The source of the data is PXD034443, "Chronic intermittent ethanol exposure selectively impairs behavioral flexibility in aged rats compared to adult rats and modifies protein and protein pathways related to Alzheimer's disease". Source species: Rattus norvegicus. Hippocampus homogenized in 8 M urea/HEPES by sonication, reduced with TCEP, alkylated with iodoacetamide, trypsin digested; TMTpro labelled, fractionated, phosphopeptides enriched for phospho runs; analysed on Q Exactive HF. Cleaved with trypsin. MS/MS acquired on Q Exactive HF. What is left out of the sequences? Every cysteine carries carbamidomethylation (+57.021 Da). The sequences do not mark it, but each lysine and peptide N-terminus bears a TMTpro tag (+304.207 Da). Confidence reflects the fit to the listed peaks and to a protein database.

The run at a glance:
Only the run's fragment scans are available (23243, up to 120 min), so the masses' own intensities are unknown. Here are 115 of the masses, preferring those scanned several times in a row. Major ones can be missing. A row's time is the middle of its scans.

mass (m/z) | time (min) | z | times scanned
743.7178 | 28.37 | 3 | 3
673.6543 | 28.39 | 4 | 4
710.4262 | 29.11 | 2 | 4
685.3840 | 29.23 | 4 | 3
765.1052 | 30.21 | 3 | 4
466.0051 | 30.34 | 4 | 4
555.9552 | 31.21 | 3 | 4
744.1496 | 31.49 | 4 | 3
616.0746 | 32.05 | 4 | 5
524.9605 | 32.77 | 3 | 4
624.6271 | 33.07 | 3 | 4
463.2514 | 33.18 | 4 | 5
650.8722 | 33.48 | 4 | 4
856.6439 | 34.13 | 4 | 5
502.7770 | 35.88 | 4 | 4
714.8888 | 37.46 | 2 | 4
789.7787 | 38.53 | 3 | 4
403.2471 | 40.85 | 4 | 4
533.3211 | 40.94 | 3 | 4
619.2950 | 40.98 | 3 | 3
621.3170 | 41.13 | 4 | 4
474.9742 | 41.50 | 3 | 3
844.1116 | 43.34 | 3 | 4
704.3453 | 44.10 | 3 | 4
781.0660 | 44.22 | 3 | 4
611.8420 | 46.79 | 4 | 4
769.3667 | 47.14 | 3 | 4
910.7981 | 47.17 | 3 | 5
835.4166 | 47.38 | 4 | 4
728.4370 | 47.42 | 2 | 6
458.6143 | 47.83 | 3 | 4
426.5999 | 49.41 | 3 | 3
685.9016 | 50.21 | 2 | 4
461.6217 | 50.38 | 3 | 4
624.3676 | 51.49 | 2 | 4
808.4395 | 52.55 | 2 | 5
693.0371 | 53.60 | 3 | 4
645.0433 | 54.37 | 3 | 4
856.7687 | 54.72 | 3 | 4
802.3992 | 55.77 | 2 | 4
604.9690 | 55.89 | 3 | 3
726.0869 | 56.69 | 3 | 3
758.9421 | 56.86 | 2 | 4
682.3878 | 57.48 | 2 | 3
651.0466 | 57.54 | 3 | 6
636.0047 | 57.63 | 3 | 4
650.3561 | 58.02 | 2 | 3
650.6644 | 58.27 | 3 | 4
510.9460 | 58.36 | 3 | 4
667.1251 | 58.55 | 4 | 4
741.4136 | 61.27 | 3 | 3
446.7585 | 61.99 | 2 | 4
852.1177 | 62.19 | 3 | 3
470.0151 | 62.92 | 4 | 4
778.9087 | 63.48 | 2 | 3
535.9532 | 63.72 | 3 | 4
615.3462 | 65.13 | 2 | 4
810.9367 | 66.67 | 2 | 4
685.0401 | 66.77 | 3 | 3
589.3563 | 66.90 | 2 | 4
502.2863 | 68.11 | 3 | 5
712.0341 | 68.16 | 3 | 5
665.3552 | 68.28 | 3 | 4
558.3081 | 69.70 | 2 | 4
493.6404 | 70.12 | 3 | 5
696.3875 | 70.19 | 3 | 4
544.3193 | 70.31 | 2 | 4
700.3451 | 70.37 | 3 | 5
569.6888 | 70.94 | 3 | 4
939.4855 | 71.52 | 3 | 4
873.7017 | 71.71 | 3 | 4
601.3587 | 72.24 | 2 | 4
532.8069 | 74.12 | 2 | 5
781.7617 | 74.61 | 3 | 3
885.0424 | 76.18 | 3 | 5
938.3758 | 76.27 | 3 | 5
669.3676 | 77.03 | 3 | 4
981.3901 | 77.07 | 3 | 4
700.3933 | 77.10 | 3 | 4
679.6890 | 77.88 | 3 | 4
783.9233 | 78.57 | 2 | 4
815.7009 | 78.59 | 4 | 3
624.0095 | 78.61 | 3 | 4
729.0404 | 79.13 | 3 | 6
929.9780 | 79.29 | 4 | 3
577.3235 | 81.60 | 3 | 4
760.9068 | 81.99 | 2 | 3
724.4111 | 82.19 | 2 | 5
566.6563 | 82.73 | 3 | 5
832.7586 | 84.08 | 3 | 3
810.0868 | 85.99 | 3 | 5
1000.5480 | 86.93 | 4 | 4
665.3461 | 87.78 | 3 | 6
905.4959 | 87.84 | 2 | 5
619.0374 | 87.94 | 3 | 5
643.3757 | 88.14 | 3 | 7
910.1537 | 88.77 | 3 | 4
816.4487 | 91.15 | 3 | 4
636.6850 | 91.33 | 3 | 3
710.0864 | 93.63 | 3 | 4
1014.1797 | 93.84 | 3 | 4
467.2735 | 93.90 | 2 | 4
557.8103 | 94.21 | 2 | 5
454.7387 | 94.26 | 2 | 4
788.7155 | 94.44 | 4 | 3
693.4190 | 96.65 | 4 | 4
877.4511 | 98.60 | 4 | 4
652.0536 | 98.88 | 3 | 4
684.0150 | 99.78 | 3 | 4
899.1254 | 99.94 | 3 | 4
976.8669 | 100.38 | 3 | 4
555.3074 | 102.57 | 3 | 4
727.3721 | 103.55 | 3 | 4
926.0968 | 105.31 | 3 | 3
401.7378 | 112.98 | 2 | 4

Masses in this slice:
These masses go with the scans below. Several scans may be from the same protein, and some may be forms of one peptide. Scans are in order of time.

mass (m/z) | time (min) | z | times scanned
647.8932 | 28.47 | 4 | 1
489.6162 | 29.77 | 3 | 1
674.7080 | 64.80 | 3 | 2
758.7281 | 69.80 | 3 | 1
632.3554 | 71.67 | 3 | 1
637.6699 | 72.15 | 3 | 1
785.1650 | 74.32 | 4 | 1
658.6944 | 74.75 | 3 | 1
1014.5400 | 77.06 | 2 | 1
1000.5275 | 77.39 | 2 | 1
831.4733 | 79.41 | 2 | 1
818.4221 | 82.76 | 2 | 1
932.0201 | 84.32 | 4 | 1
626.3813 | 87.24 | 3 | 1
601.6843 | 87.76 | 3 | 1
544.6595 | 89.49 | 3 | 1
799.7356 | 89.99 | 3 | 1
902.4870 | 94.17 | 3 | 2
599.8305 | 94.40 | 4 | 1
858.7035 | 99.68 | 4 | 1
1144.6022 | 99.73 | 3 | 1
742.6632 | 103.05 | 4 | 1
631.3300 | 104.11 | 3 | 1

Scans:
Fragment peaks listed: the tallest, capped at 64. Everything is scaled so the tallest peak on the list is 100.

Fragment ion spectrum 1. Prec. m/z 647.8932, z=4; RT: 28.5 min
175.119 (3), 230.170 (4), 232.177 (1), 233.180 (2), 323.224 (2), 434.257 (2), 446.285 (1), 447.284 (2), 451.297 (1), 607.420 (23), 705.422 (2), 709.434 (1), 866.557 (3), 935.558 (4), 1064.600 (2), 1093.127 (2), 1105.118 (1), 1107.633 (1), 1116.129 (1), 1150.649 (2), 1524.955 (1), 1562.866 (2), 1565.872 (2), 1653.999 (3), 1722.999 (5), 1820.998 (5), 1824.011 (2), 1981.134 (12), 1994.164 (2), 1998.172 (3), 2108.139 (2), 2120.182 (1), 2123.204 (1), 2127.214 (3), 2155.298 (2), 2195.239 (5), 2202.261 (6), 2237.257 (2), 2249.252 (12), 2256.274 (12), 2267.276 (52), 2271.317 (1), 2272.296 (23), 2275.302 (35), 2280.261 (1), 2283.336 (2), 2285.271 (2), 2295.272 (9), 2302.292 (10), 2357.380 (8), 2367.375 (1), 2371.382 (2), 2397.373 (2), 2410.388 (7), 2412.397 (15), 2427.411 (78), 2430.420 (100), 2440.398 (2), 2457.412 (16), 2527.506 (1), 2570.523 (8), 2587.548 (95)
Fragment matches: 175.12 y1 | 434.26 b1 | 607.42 y2 | 705.42 y3-NH3 | 866.56 b2 | 935.56 y5 | 1064.60 y6 | 1524.96 b5 | 1654.00 b6 | 1723.00 y9 | 2155.30 y10
Candidate sequences:
1) EKPKEEVNDKR (0.90)
From: Polycomb complex protein BMI-1 (Bmi1, A0ABZ3NNP3)

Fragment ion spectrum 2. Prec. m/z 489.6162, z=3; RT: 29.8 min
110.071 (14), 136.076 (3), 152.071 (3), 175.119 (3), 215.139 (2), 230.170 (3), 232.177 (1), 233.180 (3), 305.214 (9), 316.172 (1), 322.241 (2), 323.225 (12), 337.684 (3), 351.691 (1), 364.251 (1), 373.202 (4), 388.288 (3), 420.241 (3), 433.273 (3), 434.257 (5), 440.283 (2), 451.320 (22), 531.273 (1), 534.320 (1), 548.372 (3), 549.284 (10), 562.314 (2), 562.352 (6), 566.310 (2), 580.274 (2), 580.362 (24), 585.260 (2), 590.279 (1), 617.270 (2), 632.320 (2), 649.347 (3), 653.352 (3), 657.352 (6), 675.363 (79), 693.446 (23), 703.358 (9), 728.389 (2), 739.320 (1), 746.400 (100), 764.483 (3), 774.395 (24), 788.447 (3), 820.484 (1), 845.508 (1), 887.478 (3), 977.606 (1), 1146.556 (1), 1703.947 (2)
Fragment matches: 305.21 whole tag | 433.27 b1 | 451.32 y1 | 534.32 a2 | 562.31 b2 | 562.35 y2-H2O | 580.36 y2 | 788.45 y4-H2O | 887.48 b5
Candidate sequences:
1) QEVPEEK (0.60)
From: HECT domain E3 ubiquitin protein ligase 4 (Hectd4, A0A8I5ZZM0), if the peptide is right

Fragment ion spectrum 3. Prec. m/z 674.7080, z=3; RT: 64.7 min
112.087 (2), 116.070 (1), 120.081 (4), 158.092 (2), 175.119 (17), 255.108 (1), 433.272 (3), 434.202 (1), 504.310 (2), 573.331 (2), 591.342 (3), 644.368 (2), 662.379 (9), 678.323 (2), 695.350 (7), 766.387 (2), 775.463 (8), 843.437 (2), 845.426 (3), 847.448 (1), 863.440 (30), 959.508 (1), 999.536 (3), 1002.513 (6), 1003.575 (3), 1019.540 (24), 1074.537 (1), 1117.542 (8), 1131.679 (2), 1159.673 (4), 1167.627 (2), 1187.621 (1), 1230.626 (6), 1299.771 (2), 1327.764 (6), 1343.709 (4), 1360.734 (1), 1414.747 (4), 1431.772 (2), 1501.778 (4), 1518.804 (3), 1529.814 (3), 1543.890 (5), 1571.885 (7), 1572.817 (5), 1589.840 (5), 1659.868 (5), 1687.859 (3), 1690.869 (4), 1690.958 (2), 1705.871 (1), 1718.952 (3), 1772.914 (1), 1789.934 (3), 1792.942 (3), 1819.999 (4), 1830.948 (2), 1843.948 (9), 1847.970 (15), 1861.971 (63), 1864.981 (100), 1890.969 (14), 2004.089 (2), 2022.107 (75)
Fragment matches: 112.09 imm(R-NH3) | 120.08 imm(F) | 158.09 y1-NH3 | 175.12 y1 | 433.27 b1 | 434.20 y3-NH3 | 504.31 b2 | 573.33 b3-H2O | 591.34 b3 | 644.37 b4-H2O | 662.38 b4 | 678.32 y5-NH3 | 695.35 y5 | 766.39 y6 | 775.46 b5 | 845.43 y7-H2O | 863.44 y7 | 1002.51 y8-NH3 | 1003.58 b7 | 1019.54 y8 | 1117.54 y9-NH3 | 1131.68 a8 | 1159.67 b8 | 1230.63 y10-NH3 | 1299.77 a10 | 1327.76 b10 | 1343.71 y11-NH3 | 1360.73 y11 | 1414.75 y12-NH3 | 1431.77 y12 | 1501.78 y13-NH3 | 1518.80 y13 | 1543.89 a12 | 1571.89 b12 | 1572.82 y14-NH3 | 1589.84 y14 | 1690.96 a13 | 1718.95 b13 | 2022.11 precursor
Candidate sequences:
1) QASALIDRPAPFFER (0.99)
From: Band 4.1-like protein 1 (Epb41l1, Q9WTP0)

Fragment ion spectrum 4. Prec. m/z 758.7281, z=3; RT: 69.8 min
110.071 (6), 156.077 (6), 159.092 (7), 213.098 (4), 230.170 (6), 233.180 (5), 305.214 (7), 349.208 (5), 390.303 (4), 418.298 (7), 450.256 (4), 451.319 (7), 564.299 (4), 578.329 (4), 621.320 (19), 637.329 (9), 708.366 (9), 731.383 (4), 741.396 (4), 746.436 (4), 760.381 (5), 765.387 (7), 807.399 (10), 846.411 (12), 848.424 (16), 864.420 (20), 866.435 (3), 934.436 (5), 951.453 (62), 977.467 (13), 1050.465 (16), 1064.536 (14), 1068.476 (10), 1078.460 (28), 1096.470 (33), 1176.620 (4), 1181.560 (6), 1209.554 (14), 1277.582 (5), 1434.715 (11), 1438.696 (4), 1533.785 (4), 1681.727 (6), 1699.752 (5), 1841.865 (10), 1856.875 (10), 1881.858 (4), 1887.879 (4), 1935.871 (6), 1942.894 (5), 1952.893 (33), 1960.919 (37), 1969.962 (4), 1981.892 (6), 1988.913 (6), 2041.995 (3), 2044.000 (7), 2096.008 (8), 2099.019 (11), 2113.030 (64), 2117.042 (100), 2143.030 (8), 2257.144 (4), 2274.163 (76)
Fragment matches: no ion series assigned
Candidate sequences: unknown

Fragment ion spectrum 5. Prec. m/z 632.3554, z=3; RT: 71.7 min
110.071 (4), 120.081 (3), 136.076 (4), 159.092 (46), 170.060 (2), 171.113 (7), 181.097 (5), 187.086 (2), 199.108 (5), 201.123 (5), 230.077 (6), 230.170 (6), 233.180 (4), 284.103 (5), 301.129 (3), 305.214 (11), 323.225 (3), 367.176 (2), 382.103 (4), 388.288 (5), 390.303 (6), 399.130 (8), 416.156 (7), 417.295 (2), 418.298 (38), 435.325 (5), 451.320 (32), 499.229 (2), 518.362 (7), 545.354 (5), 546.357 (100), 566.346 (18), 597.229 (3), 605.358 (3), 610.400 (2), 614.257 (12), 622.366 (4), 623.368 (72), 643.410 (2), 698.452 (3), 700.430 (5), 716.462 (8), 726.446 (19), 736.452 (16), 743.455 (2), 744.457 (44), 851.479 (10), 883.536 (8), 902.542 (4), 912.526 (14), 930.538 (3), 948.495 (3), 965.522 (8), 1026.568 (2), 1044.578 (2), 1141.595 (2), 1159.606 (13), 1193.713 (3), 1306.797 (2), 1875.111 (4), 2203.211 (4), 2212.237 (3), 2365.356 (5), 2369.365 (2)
Fragment matches: 159.09 imm(W) | 171.11 int. LG | 181.10 int. PT-H2O | 199.11 int. PT | 230.08 int. ND | 301.13 int. WN | 305.21 whole tag | 390.30 a1 | 416.16 int. WND | 418.30 b1 | 451.32 y1 | 499.23 int. PTWN | 518.36 a2 | 546.36 b2 | 566.35 y2 | 605.36 y3-H2O | 614.26 int. PTWND | 623.37 y3 | 643.41 b3 | 716.46 a4 | 726.45 b4-H2O | 736.45 y4 | 744.46 b4 | 851.48 y5 | 902.54 a5 | 912.53 b5-H2O | 930.54 b5 | 948.50 y6-NH3 | 965.52 y6 | 1026.57 b6-H2O | 1044.58 b6 | 1141.60 b7-H2O | 1159.61 b7
Candidate sequences:
1) LQPTWNDLGDK (0.99)
From: protein disulfide-isomerase (Txndc5, A0ABK0M279)

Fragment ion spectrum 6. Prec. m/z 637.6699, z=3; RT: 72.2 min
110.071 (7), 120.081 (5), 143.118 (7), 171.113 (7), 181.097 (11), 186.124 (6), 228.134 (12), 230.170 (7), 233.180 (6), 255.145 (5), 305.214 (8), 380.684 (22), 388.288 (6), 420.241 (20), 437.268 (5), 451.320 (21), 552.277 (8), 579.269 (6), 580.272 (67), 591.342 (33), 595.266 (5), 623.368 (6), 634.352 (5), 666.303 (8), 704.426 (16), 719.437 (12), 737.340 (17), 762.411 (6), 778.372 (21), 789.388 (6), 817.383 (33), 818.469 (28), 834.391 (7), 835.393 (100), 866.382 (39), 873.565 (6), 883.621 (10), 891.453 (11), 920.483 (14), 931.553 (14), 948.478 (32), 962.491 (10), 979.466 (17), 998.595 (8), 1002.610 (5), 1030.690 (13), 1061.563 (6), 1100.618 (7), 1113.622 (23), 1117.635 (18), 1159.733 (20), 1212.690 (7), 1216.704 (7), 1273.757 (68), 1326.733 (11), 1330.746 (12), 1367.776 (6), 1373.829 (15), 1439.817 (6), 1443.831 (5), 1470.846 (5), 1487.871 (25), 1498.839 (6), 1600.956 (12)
Fragment matches: 255.15 y2-NH3 | 305.21 whole tag | 591.34 b3 | 595.27 y4 | 666.30 y5 | 704.43 b4 | 737.34 y6 | 818.47 b5 | 866.38 y7 | 931.55 b6 | 979.47 y8
Candidate sequences:
1) TGQLNLIEAACYPR selected as M+1 (0.85)
From: HECT domain E3 ubiquitin protein ligase 4 (Hectd4, A0A8I5ZZM0)

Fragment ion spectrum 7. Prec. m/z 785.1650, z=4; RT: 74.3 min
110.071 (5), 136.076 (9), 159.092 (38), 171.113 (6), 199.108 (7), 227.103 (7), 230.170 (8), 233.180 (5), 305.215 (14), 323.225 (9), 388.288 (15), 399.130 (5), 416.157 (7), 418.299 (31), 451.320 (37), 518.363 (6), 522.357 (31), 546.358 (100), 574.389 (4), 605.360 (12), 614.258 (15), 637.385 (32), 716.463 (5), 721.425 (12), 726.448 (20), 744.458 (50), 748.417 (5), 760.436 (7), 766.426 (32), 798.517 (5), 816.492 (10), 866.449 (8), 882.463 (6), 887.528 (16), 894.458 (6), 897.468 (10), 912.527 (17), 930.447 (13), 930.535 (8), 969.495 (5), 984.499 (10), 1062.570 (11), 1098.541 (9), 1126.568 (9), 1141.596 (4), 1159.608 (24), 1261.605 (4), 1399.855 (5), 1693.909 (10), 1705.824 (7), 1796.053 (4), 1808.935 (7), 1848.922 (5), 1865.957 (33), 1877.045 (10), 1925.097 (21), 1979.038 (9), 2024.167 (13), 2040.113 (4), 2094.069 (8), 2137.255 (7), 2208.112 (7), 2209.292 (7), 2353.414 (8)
Compared with scan 5, the neutral mass is about 1242.59 Da heavier. Shared peaks include that scan's b1, b2, b4, b5, b7 and y1. Moved by the same mass: that scan's y2 to 1808.94 (y10 here), y3 to 1865.96 (y11 here), y4 to 1979.04 (y12 here), y5 to 2094.07 (y13 here), y6 to 2208.11 (y14 here).
Fragment matches: 136.08 imm(Y) | 159.09 imm(W) | 171.11 int. LG | 199.11 int. PT | 305.22 whole tag | 416.16 int. WND | 418.30 b1 | 451.32 y1 | 518.36 a2 | 522.36 y2 | 546.36 b2 | 605.36 int. GDK | 614.26 int. PTWND | 637.39 y3 | 716.46 a4 | 726.45 b4-H2O | 744.46 b4 | 748.42 y4-H2O | 766.43 y4 | 897.47 y5 | 912.53 b5-H2O | 930.54 b5 | 984.50 y6 | 1098.54 y7 | 1141.60 b7-H2O | 1159.61 b7 | 1261.61 y8 | 1693.91 y9 | 1808.94 y10 | 1848.92 y11-NH3 | 1865.96 y11 | 1877.05 b11 | 1979.04 y12 | 2040.11 b12 | 2094.07 y13 | 2208.11 y14
Candidate sequences:
1) LQPTWNDLGDKYNSMEDAK (0.99)
From: protein disulfide-isomerase (Txndc5, A0ABK0M279)

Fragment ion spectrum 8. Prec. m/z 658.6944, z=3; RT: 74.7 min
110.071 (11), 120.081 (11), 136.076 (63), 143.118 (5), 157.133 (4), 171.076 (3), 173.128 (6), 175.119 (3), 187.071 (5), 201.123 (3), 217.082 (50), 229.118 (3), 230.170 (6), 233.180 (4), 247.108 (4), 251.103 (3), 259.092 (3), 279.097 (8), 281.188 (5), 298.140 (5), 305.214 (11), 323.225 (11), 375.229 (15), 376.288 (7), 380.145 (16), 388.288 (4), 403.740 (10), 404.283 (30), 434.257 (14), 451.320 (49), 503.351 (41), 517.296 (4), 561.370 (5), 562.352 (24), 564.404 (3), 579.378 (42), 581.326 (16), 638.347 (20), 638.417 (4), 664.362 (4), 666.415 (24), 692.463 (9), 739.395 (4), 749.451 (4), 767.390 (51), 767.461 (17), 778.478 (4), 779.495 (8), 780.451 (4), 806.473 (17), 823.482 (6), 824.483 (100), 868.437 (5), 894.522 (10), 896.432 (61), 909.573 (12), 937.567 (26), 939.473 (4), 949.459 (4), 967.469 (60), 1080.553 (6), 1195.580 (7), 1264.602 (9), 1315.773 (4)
Fragment matches: 120.08 imm(F) | 173.13 int. SL-CO | 187.07 int. GE | 201.12 int. SL | 229.12 int. LN(deam) | 259.09 int. EE | 305.21 whole tag | 434.26 b1 | 451.32 y1 | 561.37 y2-H2O | 562.35 y2-NH3 | 579.38 y2 | 581.33 b2 | 638.35 b3 | 692.46 y3 | 739.40 a4 | 767.39 b4 | 779.50 y4 | 868.44 a5 | 894.52 y5 | 896.43 b5 | 939.47 a6 | 949.46 b6-H2O | 967.47 b6 | 1080.55 b7 | 1195.58 b8 | 1264.60 b9-H2O
Candidate sequences:
1) EFGEEALN(deam)SLQK (0.99)
From: ADP-ribose pyrophosphatase, mitochondrial (Nudt9, Q5XIG0)

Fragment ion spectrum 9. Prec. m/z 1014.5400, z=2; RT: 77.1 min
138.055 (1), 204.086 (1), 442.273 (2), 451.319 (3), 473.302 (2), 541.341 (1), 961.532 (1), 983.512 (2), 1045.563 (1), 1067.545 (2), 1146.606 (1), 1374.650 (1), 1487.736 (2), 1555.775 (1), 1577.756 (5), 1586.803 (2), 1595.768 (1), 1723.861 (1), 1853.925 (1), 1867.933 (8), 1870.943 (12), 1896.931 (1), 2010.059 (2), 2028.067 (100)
Fragment matches: no ion series assigned
Candidate sequences: none found

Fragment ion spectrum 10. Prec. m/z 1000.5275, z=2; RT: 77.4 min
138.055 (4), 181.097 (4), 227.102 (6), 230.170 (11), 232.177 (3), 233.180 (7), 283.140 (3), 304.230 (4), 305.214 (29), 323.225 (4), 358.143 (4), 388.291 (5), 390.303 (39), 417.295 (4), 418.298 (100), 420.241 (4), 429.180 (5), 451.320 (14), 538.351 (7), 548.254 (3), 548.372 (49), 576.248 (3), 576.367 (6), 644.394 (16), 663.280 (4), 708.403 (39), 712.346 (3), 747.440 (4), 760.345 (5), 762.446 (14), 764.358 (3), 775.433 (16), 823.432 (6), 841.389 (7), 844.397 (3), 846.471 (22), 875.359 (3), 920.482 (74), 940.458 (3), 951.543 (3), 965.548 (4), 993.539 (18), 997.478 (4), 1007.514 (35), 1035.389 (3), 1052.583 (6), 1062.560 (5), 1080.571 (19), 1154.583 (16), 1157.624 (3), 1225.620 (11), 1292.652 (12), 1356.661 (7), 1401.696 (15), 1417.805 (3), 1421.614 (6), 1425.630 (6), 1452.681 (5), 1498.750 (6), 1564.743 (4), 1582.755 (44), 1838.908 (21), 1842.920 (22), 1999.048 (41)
Fragment matches: 227.10 int. PE | 305.21 whole tag | 358.14 int. PEM | 390.30 a1 | 418.30 b1 | 429.18 int. PEMA | 451.32 y1 | 548.37 y2 | 576.25 int. PEMAF | 644.39 b3 | 663.28 int. PEMAFS | 708.40 y3 | 747.44 a4 | 775.43 b4 | 823.43 y4 | 846.47 b5 | 920.48 y5 | 965.55 a6 | 993.54 b6 | 1007.51 y6 | 1052.58 a7 | 1062.56 b7-H2O | 1080.57 b7 | 1154.58 y7 | 1225.62 y8 | 1292.65 b9 | 1356.66 y9 | 1452.68 b10 | 1564.74 y11-H2O | 1582.76 y11
Candidate sequences:
1) LPEMAFSPDCPK (0.99)
From: Ubiquitin-like modifier-activating enzyme ATG7 (Atg7, Q641Y5)

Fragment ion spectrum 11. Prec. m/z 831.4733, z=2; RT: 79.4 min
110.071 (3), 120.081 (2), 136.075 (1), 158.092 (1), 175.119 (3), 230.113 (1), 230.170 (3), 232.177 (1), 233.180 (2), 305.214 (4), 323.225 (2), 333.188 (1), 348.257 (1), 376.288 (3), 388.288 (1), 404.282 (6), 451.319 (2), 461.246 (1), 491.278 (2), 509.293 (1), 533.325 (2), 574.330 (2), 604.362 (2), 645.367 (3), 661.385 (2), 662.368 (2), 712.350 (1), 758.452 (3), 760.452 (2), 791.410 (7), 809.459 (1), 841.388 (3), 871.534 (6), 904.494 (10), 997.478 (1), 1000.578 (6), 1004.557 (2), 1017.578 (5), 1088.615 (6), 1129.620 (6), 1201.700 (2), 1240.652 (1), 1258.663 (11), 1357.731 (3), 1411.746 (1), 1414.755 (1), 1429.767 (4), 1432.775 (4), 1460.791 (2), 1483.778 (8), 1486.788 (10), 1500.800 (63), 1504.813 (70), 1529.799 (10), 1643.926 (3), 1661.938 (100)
Fragment matches: 158.09 y1-NH3 | 175.12 y1 | 305.21 whole tag | 333.19 y3 | 376.29 a1 | 404.28 b1 | 461.25 y4 | 533.33 b2 | 574.33 y5 | 645.37 y6 | 662.37 b3 | 758.45 y7 | 791.41 b4 | 871.53 y8 | 904.49 b5 | 1000.58 y9 | 1017.58 b6 | 1088.62 b7 | 1129.62 y10 | 1201.70 b8 | 1240.65 y11-H2O | 1258.66 y11 | 1661.94 precursor
Candidate sequences:
1) VEEELLALQTGR (0.99)
From: Isoform 2 of Serine/threonine-protein kinase TAO2 (Taok2, Q9JLS3-2) (or a close relative)

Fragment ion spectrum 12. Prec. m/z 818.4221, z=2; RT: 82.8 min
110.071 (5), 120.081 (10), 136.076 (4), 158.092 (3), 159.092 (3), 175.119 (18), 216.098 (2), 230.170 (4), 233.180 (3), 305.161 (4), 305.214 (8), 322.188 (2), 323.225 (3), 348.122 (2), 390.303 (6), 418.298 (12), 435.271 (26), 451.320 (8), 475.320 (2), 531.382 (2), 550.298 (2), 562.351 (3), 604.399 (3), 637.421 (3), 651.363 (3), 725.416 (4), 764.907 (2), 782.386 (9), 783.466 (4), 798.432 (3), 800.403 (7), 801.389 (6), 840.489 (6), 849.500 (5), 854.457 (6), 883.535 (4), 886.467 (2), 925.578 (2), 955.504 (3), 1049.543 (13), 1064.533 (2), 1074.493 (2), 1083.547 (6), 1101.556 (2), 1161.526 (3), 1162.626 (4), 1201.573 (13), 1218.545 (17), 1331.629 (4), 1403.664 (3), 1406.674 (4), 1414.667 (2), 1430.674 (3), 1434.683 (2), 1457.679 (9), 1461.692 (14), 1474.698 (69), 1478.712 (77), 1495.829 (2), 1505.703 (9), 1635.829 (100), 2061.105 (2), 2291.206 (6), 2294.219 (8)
Fragment matches: 120.08 imm(F) | 136.08 imm(Y) | 158.09 y1-NH3 | 175.12 y1 | 305.16 y2-NH3 | 305.21 whole tag | 322.19 y2 | 348.12 int. TMD | 390.30 a1 | 418.30 b1 | 435.27 y3 | 475.32 b2 | 550.30 y4 | 562.35 b3 | 725.42 b4 | 782.39 y6 | 854.46 b5 | 955.50 b6 | 1074.49 y8 | 1161.53 y9 | 1201.57 b8 | 1218.55 y10 | 1635.83 precursor
Candidate sequences:
1) IGSYETMDLFR (0.99)
From: SKI3 subunit of superkiller complex (Skic3, D3ZL50)

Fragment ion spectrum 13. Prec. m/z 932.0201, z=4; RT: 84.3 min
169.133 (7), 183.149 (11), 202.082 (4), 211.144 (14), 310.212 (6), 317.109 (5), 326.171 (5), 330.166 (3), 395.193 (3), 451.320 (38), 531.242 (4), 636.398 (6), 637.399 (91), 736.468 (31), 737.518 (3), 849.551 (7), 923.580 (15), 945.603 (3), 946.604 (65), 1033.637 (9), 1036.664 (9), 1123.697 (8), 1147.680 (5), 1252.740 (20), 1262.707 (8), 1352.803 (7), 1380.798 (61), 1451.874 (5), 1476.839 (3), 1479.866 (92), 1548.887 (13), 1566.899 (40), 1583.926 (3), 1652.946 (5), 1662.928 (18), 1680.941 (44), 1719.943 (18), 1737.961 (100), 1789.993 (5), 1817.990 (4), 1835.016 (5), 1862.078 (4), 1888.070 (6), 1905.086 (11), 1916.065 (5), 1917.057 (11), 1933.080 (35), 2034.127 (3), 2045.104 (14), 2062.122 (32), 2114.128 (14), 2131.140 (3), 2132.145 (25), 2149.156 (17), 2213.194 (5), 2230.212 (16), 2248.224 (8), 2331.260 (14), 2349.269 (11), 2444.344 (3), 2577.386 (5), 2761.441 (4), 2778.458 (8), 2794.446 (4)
Fragment matches: 183.15 int. PL-CO | 202.08 int. SN | 211.14 int. PL | 310.21 int. PLV | 317.11 int. DNS | 326.17 int. PVE | 330.17 int. LSE | 451.32 y1 | 637.40 y2 | 736.47 y3 | 737.52 b1 | 849.55 y4 | 923.58 b3 | 946.60 y5 | 1033.64 y6 | 1036.66 b4 | 1123.70 b5 | 1147.68 y7 | 1252.74 b6 | 1262.71 y8 | 1352.80 a7 | 1380.80 b7 | 1451.87 a8 | 1476.84 y10 | 1479.87 b8 | 1548.89 b9-H2O | 1566.90 b9 | 1652.95 a10 | 1662.93 y12 | 1680.94 b10 | 1719.94 b11-H2O | 1737.96 b11 | 1817.99 b12-NH3 | 1835.02 b12 | 1916.07 b13-H2O | 1917.06 b13-NH3 | 2132.15 b15-H2O | 2761.44 b21-H2O
Candidate sequences:
1) KADLSEQVSNGPVESVTLDNSPLVWK (0.99)
From: Striatin 4 (Strn4, A0A8I6AK86)

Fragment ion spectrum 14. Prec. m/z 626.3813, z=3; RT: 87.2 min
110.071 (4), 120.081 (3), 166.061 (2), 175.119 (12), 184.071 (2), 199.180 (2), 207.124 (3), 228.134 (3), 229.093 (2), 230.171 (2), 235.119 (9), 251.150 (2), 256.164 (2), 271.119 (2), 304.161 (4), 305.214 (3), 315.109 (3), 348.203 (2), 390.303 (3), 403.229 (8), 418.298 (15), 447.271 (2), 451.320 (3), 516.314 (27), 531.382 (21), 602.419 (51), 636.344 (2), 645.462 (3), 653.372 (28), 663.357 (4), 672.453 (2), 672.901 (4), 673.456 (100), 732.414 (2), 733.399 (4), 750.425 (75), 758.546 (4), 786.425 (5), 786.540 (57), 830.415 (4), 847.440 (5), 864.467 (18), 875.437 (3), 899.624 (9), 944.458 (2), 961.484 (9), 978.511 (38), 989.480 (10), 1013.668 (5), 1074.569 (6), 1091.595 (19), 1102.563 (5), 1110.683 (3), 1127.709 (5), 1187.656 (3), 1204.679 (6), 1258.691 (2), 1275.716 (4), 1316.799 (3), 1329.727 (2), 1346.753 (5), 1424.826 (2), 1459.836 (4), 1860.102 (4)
Fragment matches: 110.07 imm(H) | 175.12 y1 | 207.12 int. PH-CO | 228.13 int. LN | 229.09 int. NN | 235.12 int. PH | 251.15 int. HL | 256.16 int. LAA | 304.16 y2 | 305.21 whole tag | 348.20 int. PHL | 390.30 a1 | 403.23 y3 | 418.30 b1 | 447.27 int. PHLV | 516.31 y4 | 531.38 b2 | 602.42 b3 | 636.34 y5-NH3 | 645.46 a4 | 653.37 y5 | 672.90 b10-NH3(2+) | 673.46 b4 | 732.41 y6-H2O | 733.40 y6-NH3 | 750.43 y6 | 758.55 a5 | 786.54 b5 | 847.44 y7-NH3 | 864.47 y7 | 899.62 b6 | 961.48 y8-NH3 | 978.51 y8 | 1013.67 b7 | 1074.57 y9-NH3 | 1091.60 y9 | 1110.68 b8-NH3 | 1127.71 b8 | 1187.66 y10-NH3 | 1204.68 y10 | 1258.69 y11-NH3 | 1275.72 y11 | 1329.73 y12-NH3 | 1346.75 y12 | 1459.84 y13
Candidate sequences:
1) LLAALLNNPHLVER (0.99)
From: RCG63619 (Ncbp2as2, A6IRV0)

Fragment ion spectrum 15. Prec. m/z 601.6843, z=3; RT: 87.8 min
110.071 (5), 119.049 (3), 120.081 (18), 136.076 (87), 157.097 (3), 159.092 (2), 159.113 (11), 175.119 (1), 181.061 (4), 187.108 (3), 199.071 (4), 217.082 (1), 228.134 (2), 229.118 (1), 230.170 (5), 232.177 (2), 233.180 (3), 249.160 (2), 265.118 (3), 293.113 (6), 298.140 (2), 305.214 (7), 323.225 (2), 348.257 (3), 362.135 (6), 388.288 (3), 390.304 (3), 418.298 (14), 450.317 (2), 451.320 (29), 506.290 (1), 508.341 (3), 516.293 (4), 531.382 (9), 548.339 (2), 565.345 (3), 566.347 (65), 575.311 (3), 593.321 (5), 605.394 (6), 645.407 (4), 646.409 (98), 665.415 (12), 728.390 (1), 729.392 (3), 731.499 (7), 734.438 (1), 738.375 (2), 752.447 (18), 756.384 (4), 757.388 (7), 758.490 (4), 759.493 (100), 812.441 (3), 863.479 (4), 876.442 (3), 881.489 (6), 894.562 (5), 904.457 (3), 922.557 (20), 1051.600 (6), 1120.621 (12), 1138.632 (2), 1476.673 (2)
Fragment matches: 136.08 imm(Y) | 159.11 int. SV-CO | 187.11 int. SV | 199.07 int. ES-H2O | 217.08 int. ES | 229.12 int. LD | 265.12 int. YE-CO | 293.11 int. YE | 305.21 whole tag | 390.30 a1 | 418.30 b1 | 451.32 y1 | 531.38 b2 | 548.34 y2-H2O | 566.35 y2 | 646.41 b3 | 665.42 y3 | 731.50 a4 | 734.44 y4-H2O | 752.45 y4 | 759.49 b4 | 863.48 y5-H2O | 881.49 y5 | 894.56 a5 | 922.56 b5 | 1051.60 b6 | 1120.62 b7-H2O | 1138.63 b7
Candidate sequences:
1) LLDLYESVDK (0.99)
From: SKI3 subunit of superkiller complex (Skic3, D3ZL50)

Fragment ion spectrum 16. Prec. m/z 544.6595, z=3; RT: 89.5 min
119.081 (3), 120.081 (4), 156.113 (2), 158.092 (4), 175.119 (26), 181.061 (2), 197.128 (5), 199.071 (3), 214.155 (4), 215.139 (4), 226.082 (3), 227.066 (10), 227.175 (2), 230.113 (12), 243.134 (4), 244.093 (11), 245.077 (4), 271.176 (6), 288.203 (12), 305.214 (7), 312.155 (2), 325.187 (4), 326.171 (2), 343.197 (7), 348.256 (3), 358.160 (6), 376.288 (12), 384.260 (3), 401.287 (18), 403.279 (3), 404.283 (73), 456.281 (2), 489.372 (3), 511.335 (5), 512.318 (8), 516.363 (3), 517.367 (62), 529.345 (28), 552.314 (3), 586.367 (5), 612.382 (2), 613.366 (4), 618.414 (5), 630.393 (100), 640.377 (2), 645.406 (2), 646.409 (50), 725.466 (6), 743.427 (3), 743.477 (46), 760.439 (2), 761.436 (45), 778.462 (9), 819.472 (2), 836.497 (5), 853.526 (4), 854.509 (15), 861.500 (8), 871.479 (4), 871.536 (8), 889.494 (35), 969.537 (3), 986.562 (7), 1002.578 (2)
Fragment matches: 158.09 y1-NH3 | 175.12 y1 | 197.13 int. LT-H2O | 215.14 int. LT | 227.07 int. ED-H2O | 227.18 int. IL | 230.11 int. TQ | 243.13 int. LE | 244.09 int. DQ | 245.08 int. ED | 271.18 y2-NH3 | 288.20 y2 | 305.21 whole tag | 325.19 int. QLT-H2O | 343.20 int. QLT | 358.16 int. LED | 376.29 a1 | 384.26 y3-NH3 | 401.29 y3 | 404.28 b1 | 456.28 int. LTQI | 489.37 a2 | 511.34 y4-H2O | 512.32 y4-NH3 | 517.37 b2 | 529.35 y4 | 612.38 y5-H2O | 613.37 y5-NH3 | 618.41 a3 | 630.39 y5 | 646.41 b3 | 725.47 y6-H2O | 743.43 b4-H2O | 743.48 y6 | 761.44 b4 | 853.53 y7-H2O | 854.51 y7-NH3 | 861.50 a5 | 871.48 b5-H2O | 871.54 y7 | 889.49 b5 | 969.54 y8-NH3 | 986.56 y8 | 1002.58 b6
Candidate sequences:
1) VLEDQLTQILR (0.99)
From: HECT domain E3 ubiquitin protein ligase 4 (Hectd4, A0A8I5ZZM0)

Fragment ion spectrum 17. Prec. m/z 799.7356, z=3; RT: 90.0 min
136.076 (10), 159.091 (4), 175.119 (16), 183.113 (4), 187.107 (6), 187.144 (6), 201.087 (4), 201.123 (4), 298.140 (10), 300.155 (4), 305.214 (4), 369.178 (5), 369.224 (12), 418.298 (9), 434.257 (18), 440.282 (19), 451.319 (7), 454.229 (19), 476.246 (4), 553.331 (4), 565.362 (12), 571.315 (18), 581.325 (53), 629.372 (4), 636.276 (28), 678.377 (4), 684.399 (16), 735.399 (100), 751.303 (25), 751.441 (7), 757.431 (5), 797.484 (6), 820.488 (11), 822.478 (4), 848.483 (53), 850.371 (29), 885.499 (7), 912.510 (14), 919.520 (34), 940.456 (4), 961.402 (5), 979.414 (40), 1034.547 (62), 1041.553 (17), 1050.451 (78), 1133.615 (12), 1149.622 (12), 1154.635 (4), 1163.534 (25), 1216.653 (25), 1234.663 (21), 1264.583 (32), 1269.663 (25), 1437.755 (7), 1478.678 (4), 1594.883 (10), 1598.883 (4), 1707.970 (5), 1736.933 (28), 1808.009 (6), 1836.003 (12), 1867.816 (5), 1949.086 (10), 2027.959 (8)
Fragment matches: 175.12 y1 | 183.11 int. VT-H2O | 201.09 int. AE | 201.12 int. VT | 300.16 int. LAD | 305.21 whole tag | 434.26 b1 | 454.23 int. PGLAD | 476.25 y4 | 553.33 a2 | 581.33 b2 | 636.28 y5 | 678.38 b3 | 735.40 b4 | 751.30 y6 | 820.49 a5 | 848.48 b5 | 850.37 y7 | 919.52 b6 | 961.40 y8-H2O | 979.41 y8 | 1034.55 b7 | 1050.45 y9 | 1133.62 b8 | 1163.53 y10 | 1216.65 b9-H2O | 1234.66 b9 | 1264.58 y11 | 1478.68 y13
Candidate sequences:
1) EFPGLADVTIAEVDCTAER (0.99)
From: protein disulfide-isomerase (Txndc5, A0ABK0M279)

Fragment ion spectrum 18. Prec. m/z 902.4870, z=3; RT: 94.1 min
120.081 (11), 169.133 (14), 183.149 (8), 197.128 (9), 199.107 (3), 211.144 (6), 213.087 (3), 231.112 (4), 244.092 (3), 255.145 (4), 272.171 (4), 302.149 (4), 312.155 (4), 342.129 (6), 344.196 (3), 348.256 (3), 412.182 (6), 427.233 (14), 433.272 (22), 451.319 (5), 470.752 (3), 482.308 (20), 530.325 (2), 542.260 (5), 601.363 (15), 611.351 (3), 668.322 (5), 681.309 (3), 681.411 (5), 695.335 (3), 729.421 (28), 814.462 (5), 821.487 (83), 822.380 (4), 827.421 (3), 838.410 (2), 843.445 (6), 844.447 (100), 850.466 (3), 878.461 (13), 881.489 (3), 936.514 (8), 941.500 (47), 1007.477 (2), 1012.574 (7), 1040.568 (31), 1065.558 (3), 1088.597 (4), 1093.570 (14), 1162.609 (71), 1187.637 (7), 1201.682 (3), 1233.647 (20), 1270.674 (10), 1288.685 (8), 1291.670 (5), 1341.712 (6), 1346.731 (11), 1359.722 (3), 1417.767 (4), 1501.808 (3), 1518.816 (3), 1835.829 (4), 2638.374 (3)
Fragment matches: 120.08 imm(F) | 169.13 int. PV-CO | 183.15 int. PL-CO | 197.13 int. PV | 211.14 int. PL | 213.09 int. DP | 244.09 int. QD | 255.15 y2-NH3 | 272.17 y2 | 312.16 int. DPV | 342.13 int. PED | 344.20 int. PVF | 412.18 int. PAQD | 433.27 b2 | 482.31 y4 | 530.33 b3 | 601.36 b4 | 611.35 y5 | 681.31 int. PEDPLE | 729.42 b5 | 821.49 y7 | 827.42 b6-NH3 | 844.45 b6 | 936.51 y8 | 941.50 b7 | 1012.57 a8 | 1040.57 b8 | 1065.56 y9 | 1162.61 y10 | 1187.64 b9 | 1233.65 y11 | 1270.67 b10-H2O | 1288.69 b10 | 1341.71 b11-H2O | 1346.73 y12 | 1359.72 b11 | 1417.77 y13 | 1518.82 y14
Candidate sequences:
1) GAPAQDPVFTALAPEDPLEPLPR (0.99)
From: UPF0449 protein C19orf25 homolog (Q6AY72)

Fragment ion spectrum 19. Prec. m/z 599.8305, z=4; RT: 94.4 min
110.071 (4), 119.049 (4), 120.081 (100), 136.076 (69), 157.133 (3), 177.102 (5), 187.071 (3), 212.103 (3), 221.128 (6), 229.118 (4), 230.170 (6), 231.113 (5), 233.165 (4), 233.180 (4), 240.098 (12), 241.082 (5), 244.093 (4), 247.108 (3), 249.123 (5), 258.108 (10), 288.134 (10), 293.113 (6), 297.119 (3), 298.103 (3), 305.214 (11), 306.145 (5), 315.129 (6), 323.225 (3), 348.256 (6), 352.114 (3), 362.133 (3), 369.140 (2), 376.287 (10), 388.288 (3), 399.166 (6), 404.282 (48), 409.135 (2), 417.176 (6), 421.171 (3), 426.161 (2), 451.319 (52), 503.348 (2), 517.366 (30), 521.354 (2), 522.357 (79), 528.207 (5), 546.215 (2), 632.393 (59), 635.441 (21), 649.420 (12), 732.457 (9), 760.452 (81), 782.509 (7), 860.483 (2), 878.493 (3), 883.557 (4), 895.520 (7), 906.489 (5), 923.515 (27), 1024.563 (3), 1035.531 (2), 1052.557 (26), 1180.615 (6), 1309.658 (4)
Fragment matches: 120.08 imm(F) | 136.08 imm(Y) | 187.07 int. EG | 221.13 int. FT-CO | 229.12 int. LD | 231.11 int. FT-H2O | 240.10 int. EQ-H2O | 244.09 int. DQ | 249.12 int. FT | 258.11 int. EQ | 288.13 int. GFT-H2O | 293.11 int. YE | 297.12 int. QEG-H2O | 305.21 whole tag | 306.15 int. GFT | 315.13 int. QEG | 376.29 a1 | 404.28 b1 | 421.17 int. QYE | 451.32 y1 | 517.37 b2 | 522.36 y2 | 632.39 b3 | 635.44 y3 | 732.46 a4 | 760.45 b4 | 782.51 y4 | 883.56 y5 | 895.52 a5 | 906.49 b5-NH3 | 923.52 b5 | 1024.56 a6 | 1035.53 b6-NH3 | 1052.56 b6 | 1180.62 b7 | 1309.66 b8
Candidate sequences:
1) VLDQYEQEGFTFLAK (0.99)
From: Ubiquitin-like modifier-activating enzyme ATG7 (Atg7, Q641Y5)

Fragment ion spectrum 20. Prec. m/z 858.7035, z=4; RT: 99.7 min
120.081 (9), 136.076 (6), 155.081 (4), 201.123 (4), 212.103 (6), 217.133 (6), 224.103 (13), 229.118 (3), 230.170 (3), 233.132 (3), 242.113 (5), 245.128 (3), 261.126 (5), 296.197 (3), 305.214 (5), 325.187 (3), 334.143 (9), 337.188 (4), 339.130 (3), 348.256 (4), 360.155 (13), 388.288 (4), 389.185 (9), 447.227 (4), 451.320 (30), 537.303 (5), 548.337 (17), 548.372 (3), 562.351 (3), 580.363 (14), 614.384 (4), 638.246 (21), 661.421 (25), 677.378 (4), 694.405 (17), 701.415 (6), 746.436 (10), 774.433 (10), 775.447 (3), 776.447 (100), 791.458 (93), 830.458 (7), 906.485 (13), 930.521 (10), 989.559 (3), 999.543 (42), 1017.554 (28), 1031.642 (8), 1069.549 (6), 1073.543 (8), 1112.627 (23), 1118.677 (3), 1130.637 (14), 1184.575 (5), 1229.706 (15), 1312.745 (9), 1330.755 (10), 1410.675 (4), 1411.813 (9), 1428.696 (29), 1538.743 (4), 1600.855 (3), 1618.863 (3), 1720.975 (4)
Fragment matches: 120.08 imm(F) | 136.08 imm(Y) | 155.08 int. PG | 201.12 int. SI | 212.10 int. PN | 217.13 int. PF-CO | 224.10 int. PGS-H2O | 229.12 int. ID | 233.13 int. M(ox)L-CO | 242.11 int. PGS | 245.13 int. PF | 261.13 int. M(ox)L | 305.21 whole tag | 334.14 int. SVM(ox) | 360.16 int. PFD | 389.19 int. M(ox)LQ | 447.23 int. SVM(ox)L | 451.32 y1 | 548.34 b3 | 562.35 y2-H2O | 580.36 y2 | 638.25 int. PFDYD | 661.42 b4 | 677.38 y3-NH3 | 694.41 y3 | 774.43 y4-NH3 | 776.45 b5 | 791.46 y4 | 906.49 y5 | 930.52 b7 | 989.56 a8 | 999.54 b8-H2O | 1017.55 b8 | 1069.55 y6 | 1112.63 b9-H2O | 1130.64 b9 | 1184.58 y7 | 1229.71 b10 | 1312.75 b11-H2O | 1330.76 b11 | 1410.68 y9-H2O | 1411.81 b12-H2O | 1428.70 y9 | 1538.74 y10-H2O
Candidate sequences:
1) SGVIDPGSIVTVSVM(ox)LQPFDYDPNEK (0.99)
From: Vesicle-associated membrane protein-associated protein A (Vapa, Q9Z270)

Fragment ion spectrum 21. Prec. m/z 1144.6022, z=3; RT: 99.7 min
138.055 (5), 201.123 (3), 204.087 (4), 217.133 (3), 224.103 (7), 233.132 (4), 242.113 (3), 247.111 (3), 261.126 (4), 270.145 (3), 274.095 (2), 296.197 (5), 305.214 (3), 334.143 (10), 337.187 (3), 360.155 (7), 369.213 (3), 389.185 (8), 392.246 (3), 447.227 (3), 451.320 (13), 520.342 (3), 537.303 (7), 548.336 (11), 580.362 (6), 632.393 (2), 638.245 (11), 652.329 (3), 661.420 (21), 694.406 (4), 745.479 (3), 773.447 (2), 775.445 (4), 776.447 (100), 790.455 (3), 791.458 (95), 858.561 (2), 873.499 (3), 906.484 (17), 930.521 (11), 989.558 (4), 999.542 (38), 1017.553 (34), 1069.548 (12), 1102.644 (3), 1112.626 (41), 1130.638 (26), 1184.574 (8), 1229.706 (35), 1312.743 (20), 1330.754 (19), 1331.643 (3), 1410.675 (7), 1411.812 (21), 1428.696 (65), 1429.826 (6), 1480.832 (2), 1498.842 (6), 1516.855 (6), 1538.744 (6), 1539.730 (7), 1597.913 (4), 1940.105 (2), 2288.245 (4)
Same neutral mass as scan 20, in a different charge state and at about the same time. The peaks in common include that scan's y1, y2, y3, y4, y5, y6, y7 and y9.
Fragment matches: 201.12 int. SI | 224.10 int. PGS-H2O | 233.13 int. M(ox)L-CO | 242.11 int. PGS | 247.11 int. VM(ox) | 261.13 int. M(ox)L | 305.21 whole tag | 334.14 int. SVM(ox) | 360.16 int. PFD | 389.19 int. M(ox)LQ | 392.25 b1 | 447.23 int. SVM(ox)L | 451.32 y1 | 520.34 a3 | 548.34 b3 | 580.36 y2 | 638.25 int. PFDYD | 661.42 b4 | 694.41 y3 | 773.45 y4-H2O | 776.45 b5 | 791.46 y4 | 873.50 b6 | 906.48 y5 | 930.52 b7 | 989.56 a8 | 999.54 b8-H2O | 1017.55 b8 | 1069.55 y6 | 1102.64 a9 | 1112.63 b9-H2O | 1130.64 b9 | 1184.57 y7 | 1229.71 b10 | 1312.74 b11-H2O | 1330.75 b11 | 1331.64 y8 | 1410.68 y9-H2O | 1411.81 b12-H2O | 1428.70 y9 | 1429.83 b12 | 1498.84 b13-H2O | 1516.86 b13 | 1538.74 y10-H2O | 1539.73 y10-NH3 | 1597.91 b14-H2O | 1940.11 b17-CH4SO
Candidate sequences:
1) SGVIDPGSIVTVSVM(ox)LQPFDYDPNEK (0.99)
From: Vesicle-associated membrane protein-associated protein A (Vapa, Q9Z270)

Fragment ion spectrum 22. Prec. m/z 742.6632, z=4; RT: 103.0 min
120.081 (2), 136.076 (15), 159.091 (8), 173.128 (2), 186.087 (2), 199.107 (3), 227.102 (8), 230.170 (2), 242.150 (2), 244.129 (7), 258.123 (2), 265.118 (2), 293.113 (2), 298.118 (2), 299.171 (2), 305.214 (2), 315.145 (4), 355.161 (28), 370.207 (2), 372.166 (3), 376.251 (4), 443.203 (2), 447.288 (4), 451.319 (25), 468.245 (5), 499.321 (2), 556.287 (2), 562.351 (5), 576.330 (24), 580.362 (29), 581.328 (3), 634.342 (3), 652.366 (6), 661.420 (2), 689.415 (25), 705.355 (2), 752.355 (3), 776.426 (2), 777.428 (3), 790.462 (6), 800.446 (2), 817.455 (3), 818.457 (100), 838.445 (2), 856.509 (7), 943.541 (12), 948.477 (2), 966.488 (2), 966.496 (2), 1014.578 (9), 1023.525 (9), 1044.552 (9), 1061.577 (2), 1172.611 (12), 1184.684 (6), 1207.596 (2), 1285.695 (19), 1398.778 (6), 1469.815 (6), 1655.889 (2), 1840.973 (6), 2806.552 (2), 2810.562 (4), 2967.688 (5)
Fragment matches: 136.08 imm(Y) | 159.09 imm(W) | 186.09 int. QG | 199.11 int. EP-CO | 227.10 int. EP | 242.15 int. QL | 258.12 int. AW | 265.12 int. YE-CO | 293.11 int. YE | 299.17 int. QGL | 305.21 whole tag | 315.15 int. WQ | 355.16 int. PEQ | 370.21 int. QGLA | 372.17 int. WQG | 376.25 b1 | 443.20 int. AWQG | 447.29 b2 | 451.32 y1 | 468.25 int. PEQL | 562.35 y2-H2O | 576.33 b3 | 580.36 y2 | 581.33 int. PEQLL | 652.37 int. PEQLLA | 661.42 a4 | 689.42 b4 | 776.43 y11-H2O(2+) | 790.46 a5 | 800.45 b5-H2O | 818.46 b5 | 856.51 y4 | 943.54 y5 | 1014.58 y6 | 1044.55 b7 | 1172.61 b8 | 1184.68 y8 | 1285.70 b9 | 1398.78 b10 | 1469.82 b11 | 1655.89 b12 | 1840.97 b14
Candidate sequences:
1) AAELEPEQLLAWQGLASLYEK (0.99)
From: SKI3 subunit of superkiller complex (Skic3, D3ZL50)

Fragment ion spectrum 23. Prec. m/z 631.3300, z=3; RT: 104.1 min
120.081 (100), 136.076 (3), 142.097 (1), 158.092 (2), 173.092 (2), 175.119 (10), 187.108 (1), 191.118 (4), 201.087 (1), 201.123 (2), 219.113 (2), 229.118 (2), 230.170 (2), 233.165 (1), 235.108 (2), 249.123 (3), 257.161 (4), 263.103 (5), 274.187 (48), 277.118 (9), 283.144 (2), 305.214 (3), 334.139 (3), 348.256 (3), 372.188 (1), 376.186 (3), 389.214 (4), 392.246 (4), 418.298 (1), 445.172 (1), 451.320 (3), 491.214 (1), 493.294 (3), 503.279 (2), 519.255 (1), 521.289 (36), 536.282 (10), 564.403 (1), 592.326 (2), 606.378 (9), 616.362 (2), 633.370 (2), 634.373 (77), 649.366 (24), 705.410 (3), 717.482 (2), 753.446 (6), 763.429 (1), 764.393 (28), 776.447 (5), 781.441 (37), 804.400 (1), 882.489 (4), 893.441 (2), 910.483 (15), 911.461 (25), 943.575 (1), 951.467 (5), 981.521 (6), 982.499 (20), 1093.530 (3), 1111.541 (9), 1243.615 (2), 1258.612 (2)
Fragment matches: 120.08 imm(F) | 158.09 y1-NH3 | 173.09 int. EA-CO | 175.12 y1 | 191.12 int. AF-CO | 201.09 int. EA | 201.12 int. DL-CO | 219.11 int. AF | 229.12 int. DL | 235.11 int. FD-CO | 249.12 int. FE-CO | 257.16 y2-NH3 | 263.10 int. FD | 274.19 y2 | 277.12 int. FE | 305.21 whole tag | 334.14 int. AFD | 372.19 y3-NH3 | 376.19 int. FDL | 389.21 y3 | 392.25 b1 | 491.21 int. DLFD | 493.29 a2 | 503.28 b2-H2O | 519.26 y4-NH3 | 521.29 b2 | 536.28 y4 | 606.38 a3 | 616.36 b3-H2O | 634.37 b3 | 649.37 y5 | 753.45 a4 | 763.43 b4-H2O | 764.39 y6 | 781.44 b4 | 882.49 a5 | 910.48 b5 | 911.46 y7 | 981.52 b6 | 982.50 y8 | 1093.53 y9-H2O | 1111.54 y9 | 1243.62 b8 | 1258.61 y10
Candidate sequences:
1) SELFEAFDLFDVR (0.99)
From: Vav guanine nucleotide exchange factor 3 (Vav3, F1LWB1)

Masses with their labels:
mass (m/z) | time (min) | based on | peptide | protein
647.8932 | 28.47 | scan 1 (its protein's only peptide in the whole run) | EKPKEEVNDKR | Bmi1 (rests on one peptide)
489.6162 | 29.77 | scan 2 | QEVPEEK (uncertain) | Hectd4, if the peptide is right
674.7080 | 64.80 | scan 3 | QASALIDRPAPFFER | Epb41l1
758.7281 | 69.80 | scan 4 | unknown | -
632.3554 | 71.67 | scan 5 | LQPTWNDLGDK | Txndc5
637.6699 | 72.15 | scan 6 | TGQLNLIEAACYPR selected as M+1 | Hectd4
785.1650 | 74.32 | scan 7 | LQPTWNDLGDKYNSMEDAK | Txndc5
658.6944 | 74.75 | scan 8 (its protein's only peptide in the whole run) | EFGEEALN(deam)SLQK | Nudt9 (rests on one peptide)
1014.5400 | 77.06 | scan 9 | unknown | -
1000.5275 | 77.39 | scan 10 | LPEMAFSPDCPK | Atg7
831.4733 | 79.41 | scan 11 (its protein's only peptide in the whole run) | VEEELLALQTGR | Taok2 (or a close relative) (rests on one peptide)
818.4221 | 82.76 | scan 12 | IGSYETMDLFR | Skic3
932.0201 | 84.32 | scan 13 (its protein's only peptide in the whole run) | KADLSEQVSNGPVESVTLDNSPLVWK | Strn4 (rests on one peptide)
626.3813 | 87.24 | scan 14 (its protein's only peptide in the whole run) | LLAALLNNPHLVER | Ncbp2as2 (rests on one peptide)
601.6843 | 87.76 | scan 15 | LLDLYESVDK | Skic3
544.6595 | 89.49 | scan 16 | VLEDQLTQILR | Hectd4
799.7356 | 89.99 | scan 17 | EFPGLADVTIAEVDCTAER | Txndc5
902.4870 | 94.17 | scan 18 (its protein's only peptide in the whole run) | GAPAQDPVFTALAPEDPLEPLPR | UPF0449 protein C19orf25 homolog (Q6AY72) (rests on one peptide)
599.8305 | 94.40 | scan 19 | VLDQYEQEGFTFLAK | Atg7
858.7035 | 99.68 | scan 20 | SGVIDPGSIVTVSVM(ox)LQPFDYDPNEK | Vapa
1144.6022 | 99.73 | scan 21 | SGVIDPGSIVTVSVM(ox)LQPFDYDPNEK | Vapa
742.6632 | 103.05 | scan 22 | AAELEPEQLLAWQGLASLYEK | Skic3
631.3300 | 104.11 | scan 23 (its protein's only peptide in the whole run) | SELFEAFDLFDVR | Vav3 (rests on one peptide)

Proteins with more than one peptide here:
- Scans 5, 7 and 17: 3 peptides of protein disulfide-isomerase (Txndc5, A0ABK0M279). These scans cover residues 96-114 and 367-385 of its 432 residues.
- Scans 6 and 16: 2 peptides of HECT domain E3 ubiquitin protein ligase 4 (Hectd4, A0A8I5ZZM0). These scans cover residues 3141-3154 and 3819-3829 of its 4506 residues. Scan 2 may belong here too.
- Scans 10 and 19: 2 peptides of Ubiquitin-like modifier-activating enzyme ATG7 (Atg7, Q641Y5). These scans cover residues 285-296 and 648-662 of its 698 residues.
- Scans 12, 15 and 22: 3 peptides of SKI3 subunit of superkiller complex (Skic3, D3ZL50). These scans cover residues 66-86, 103-112 and 908-918 of its 1563 residues.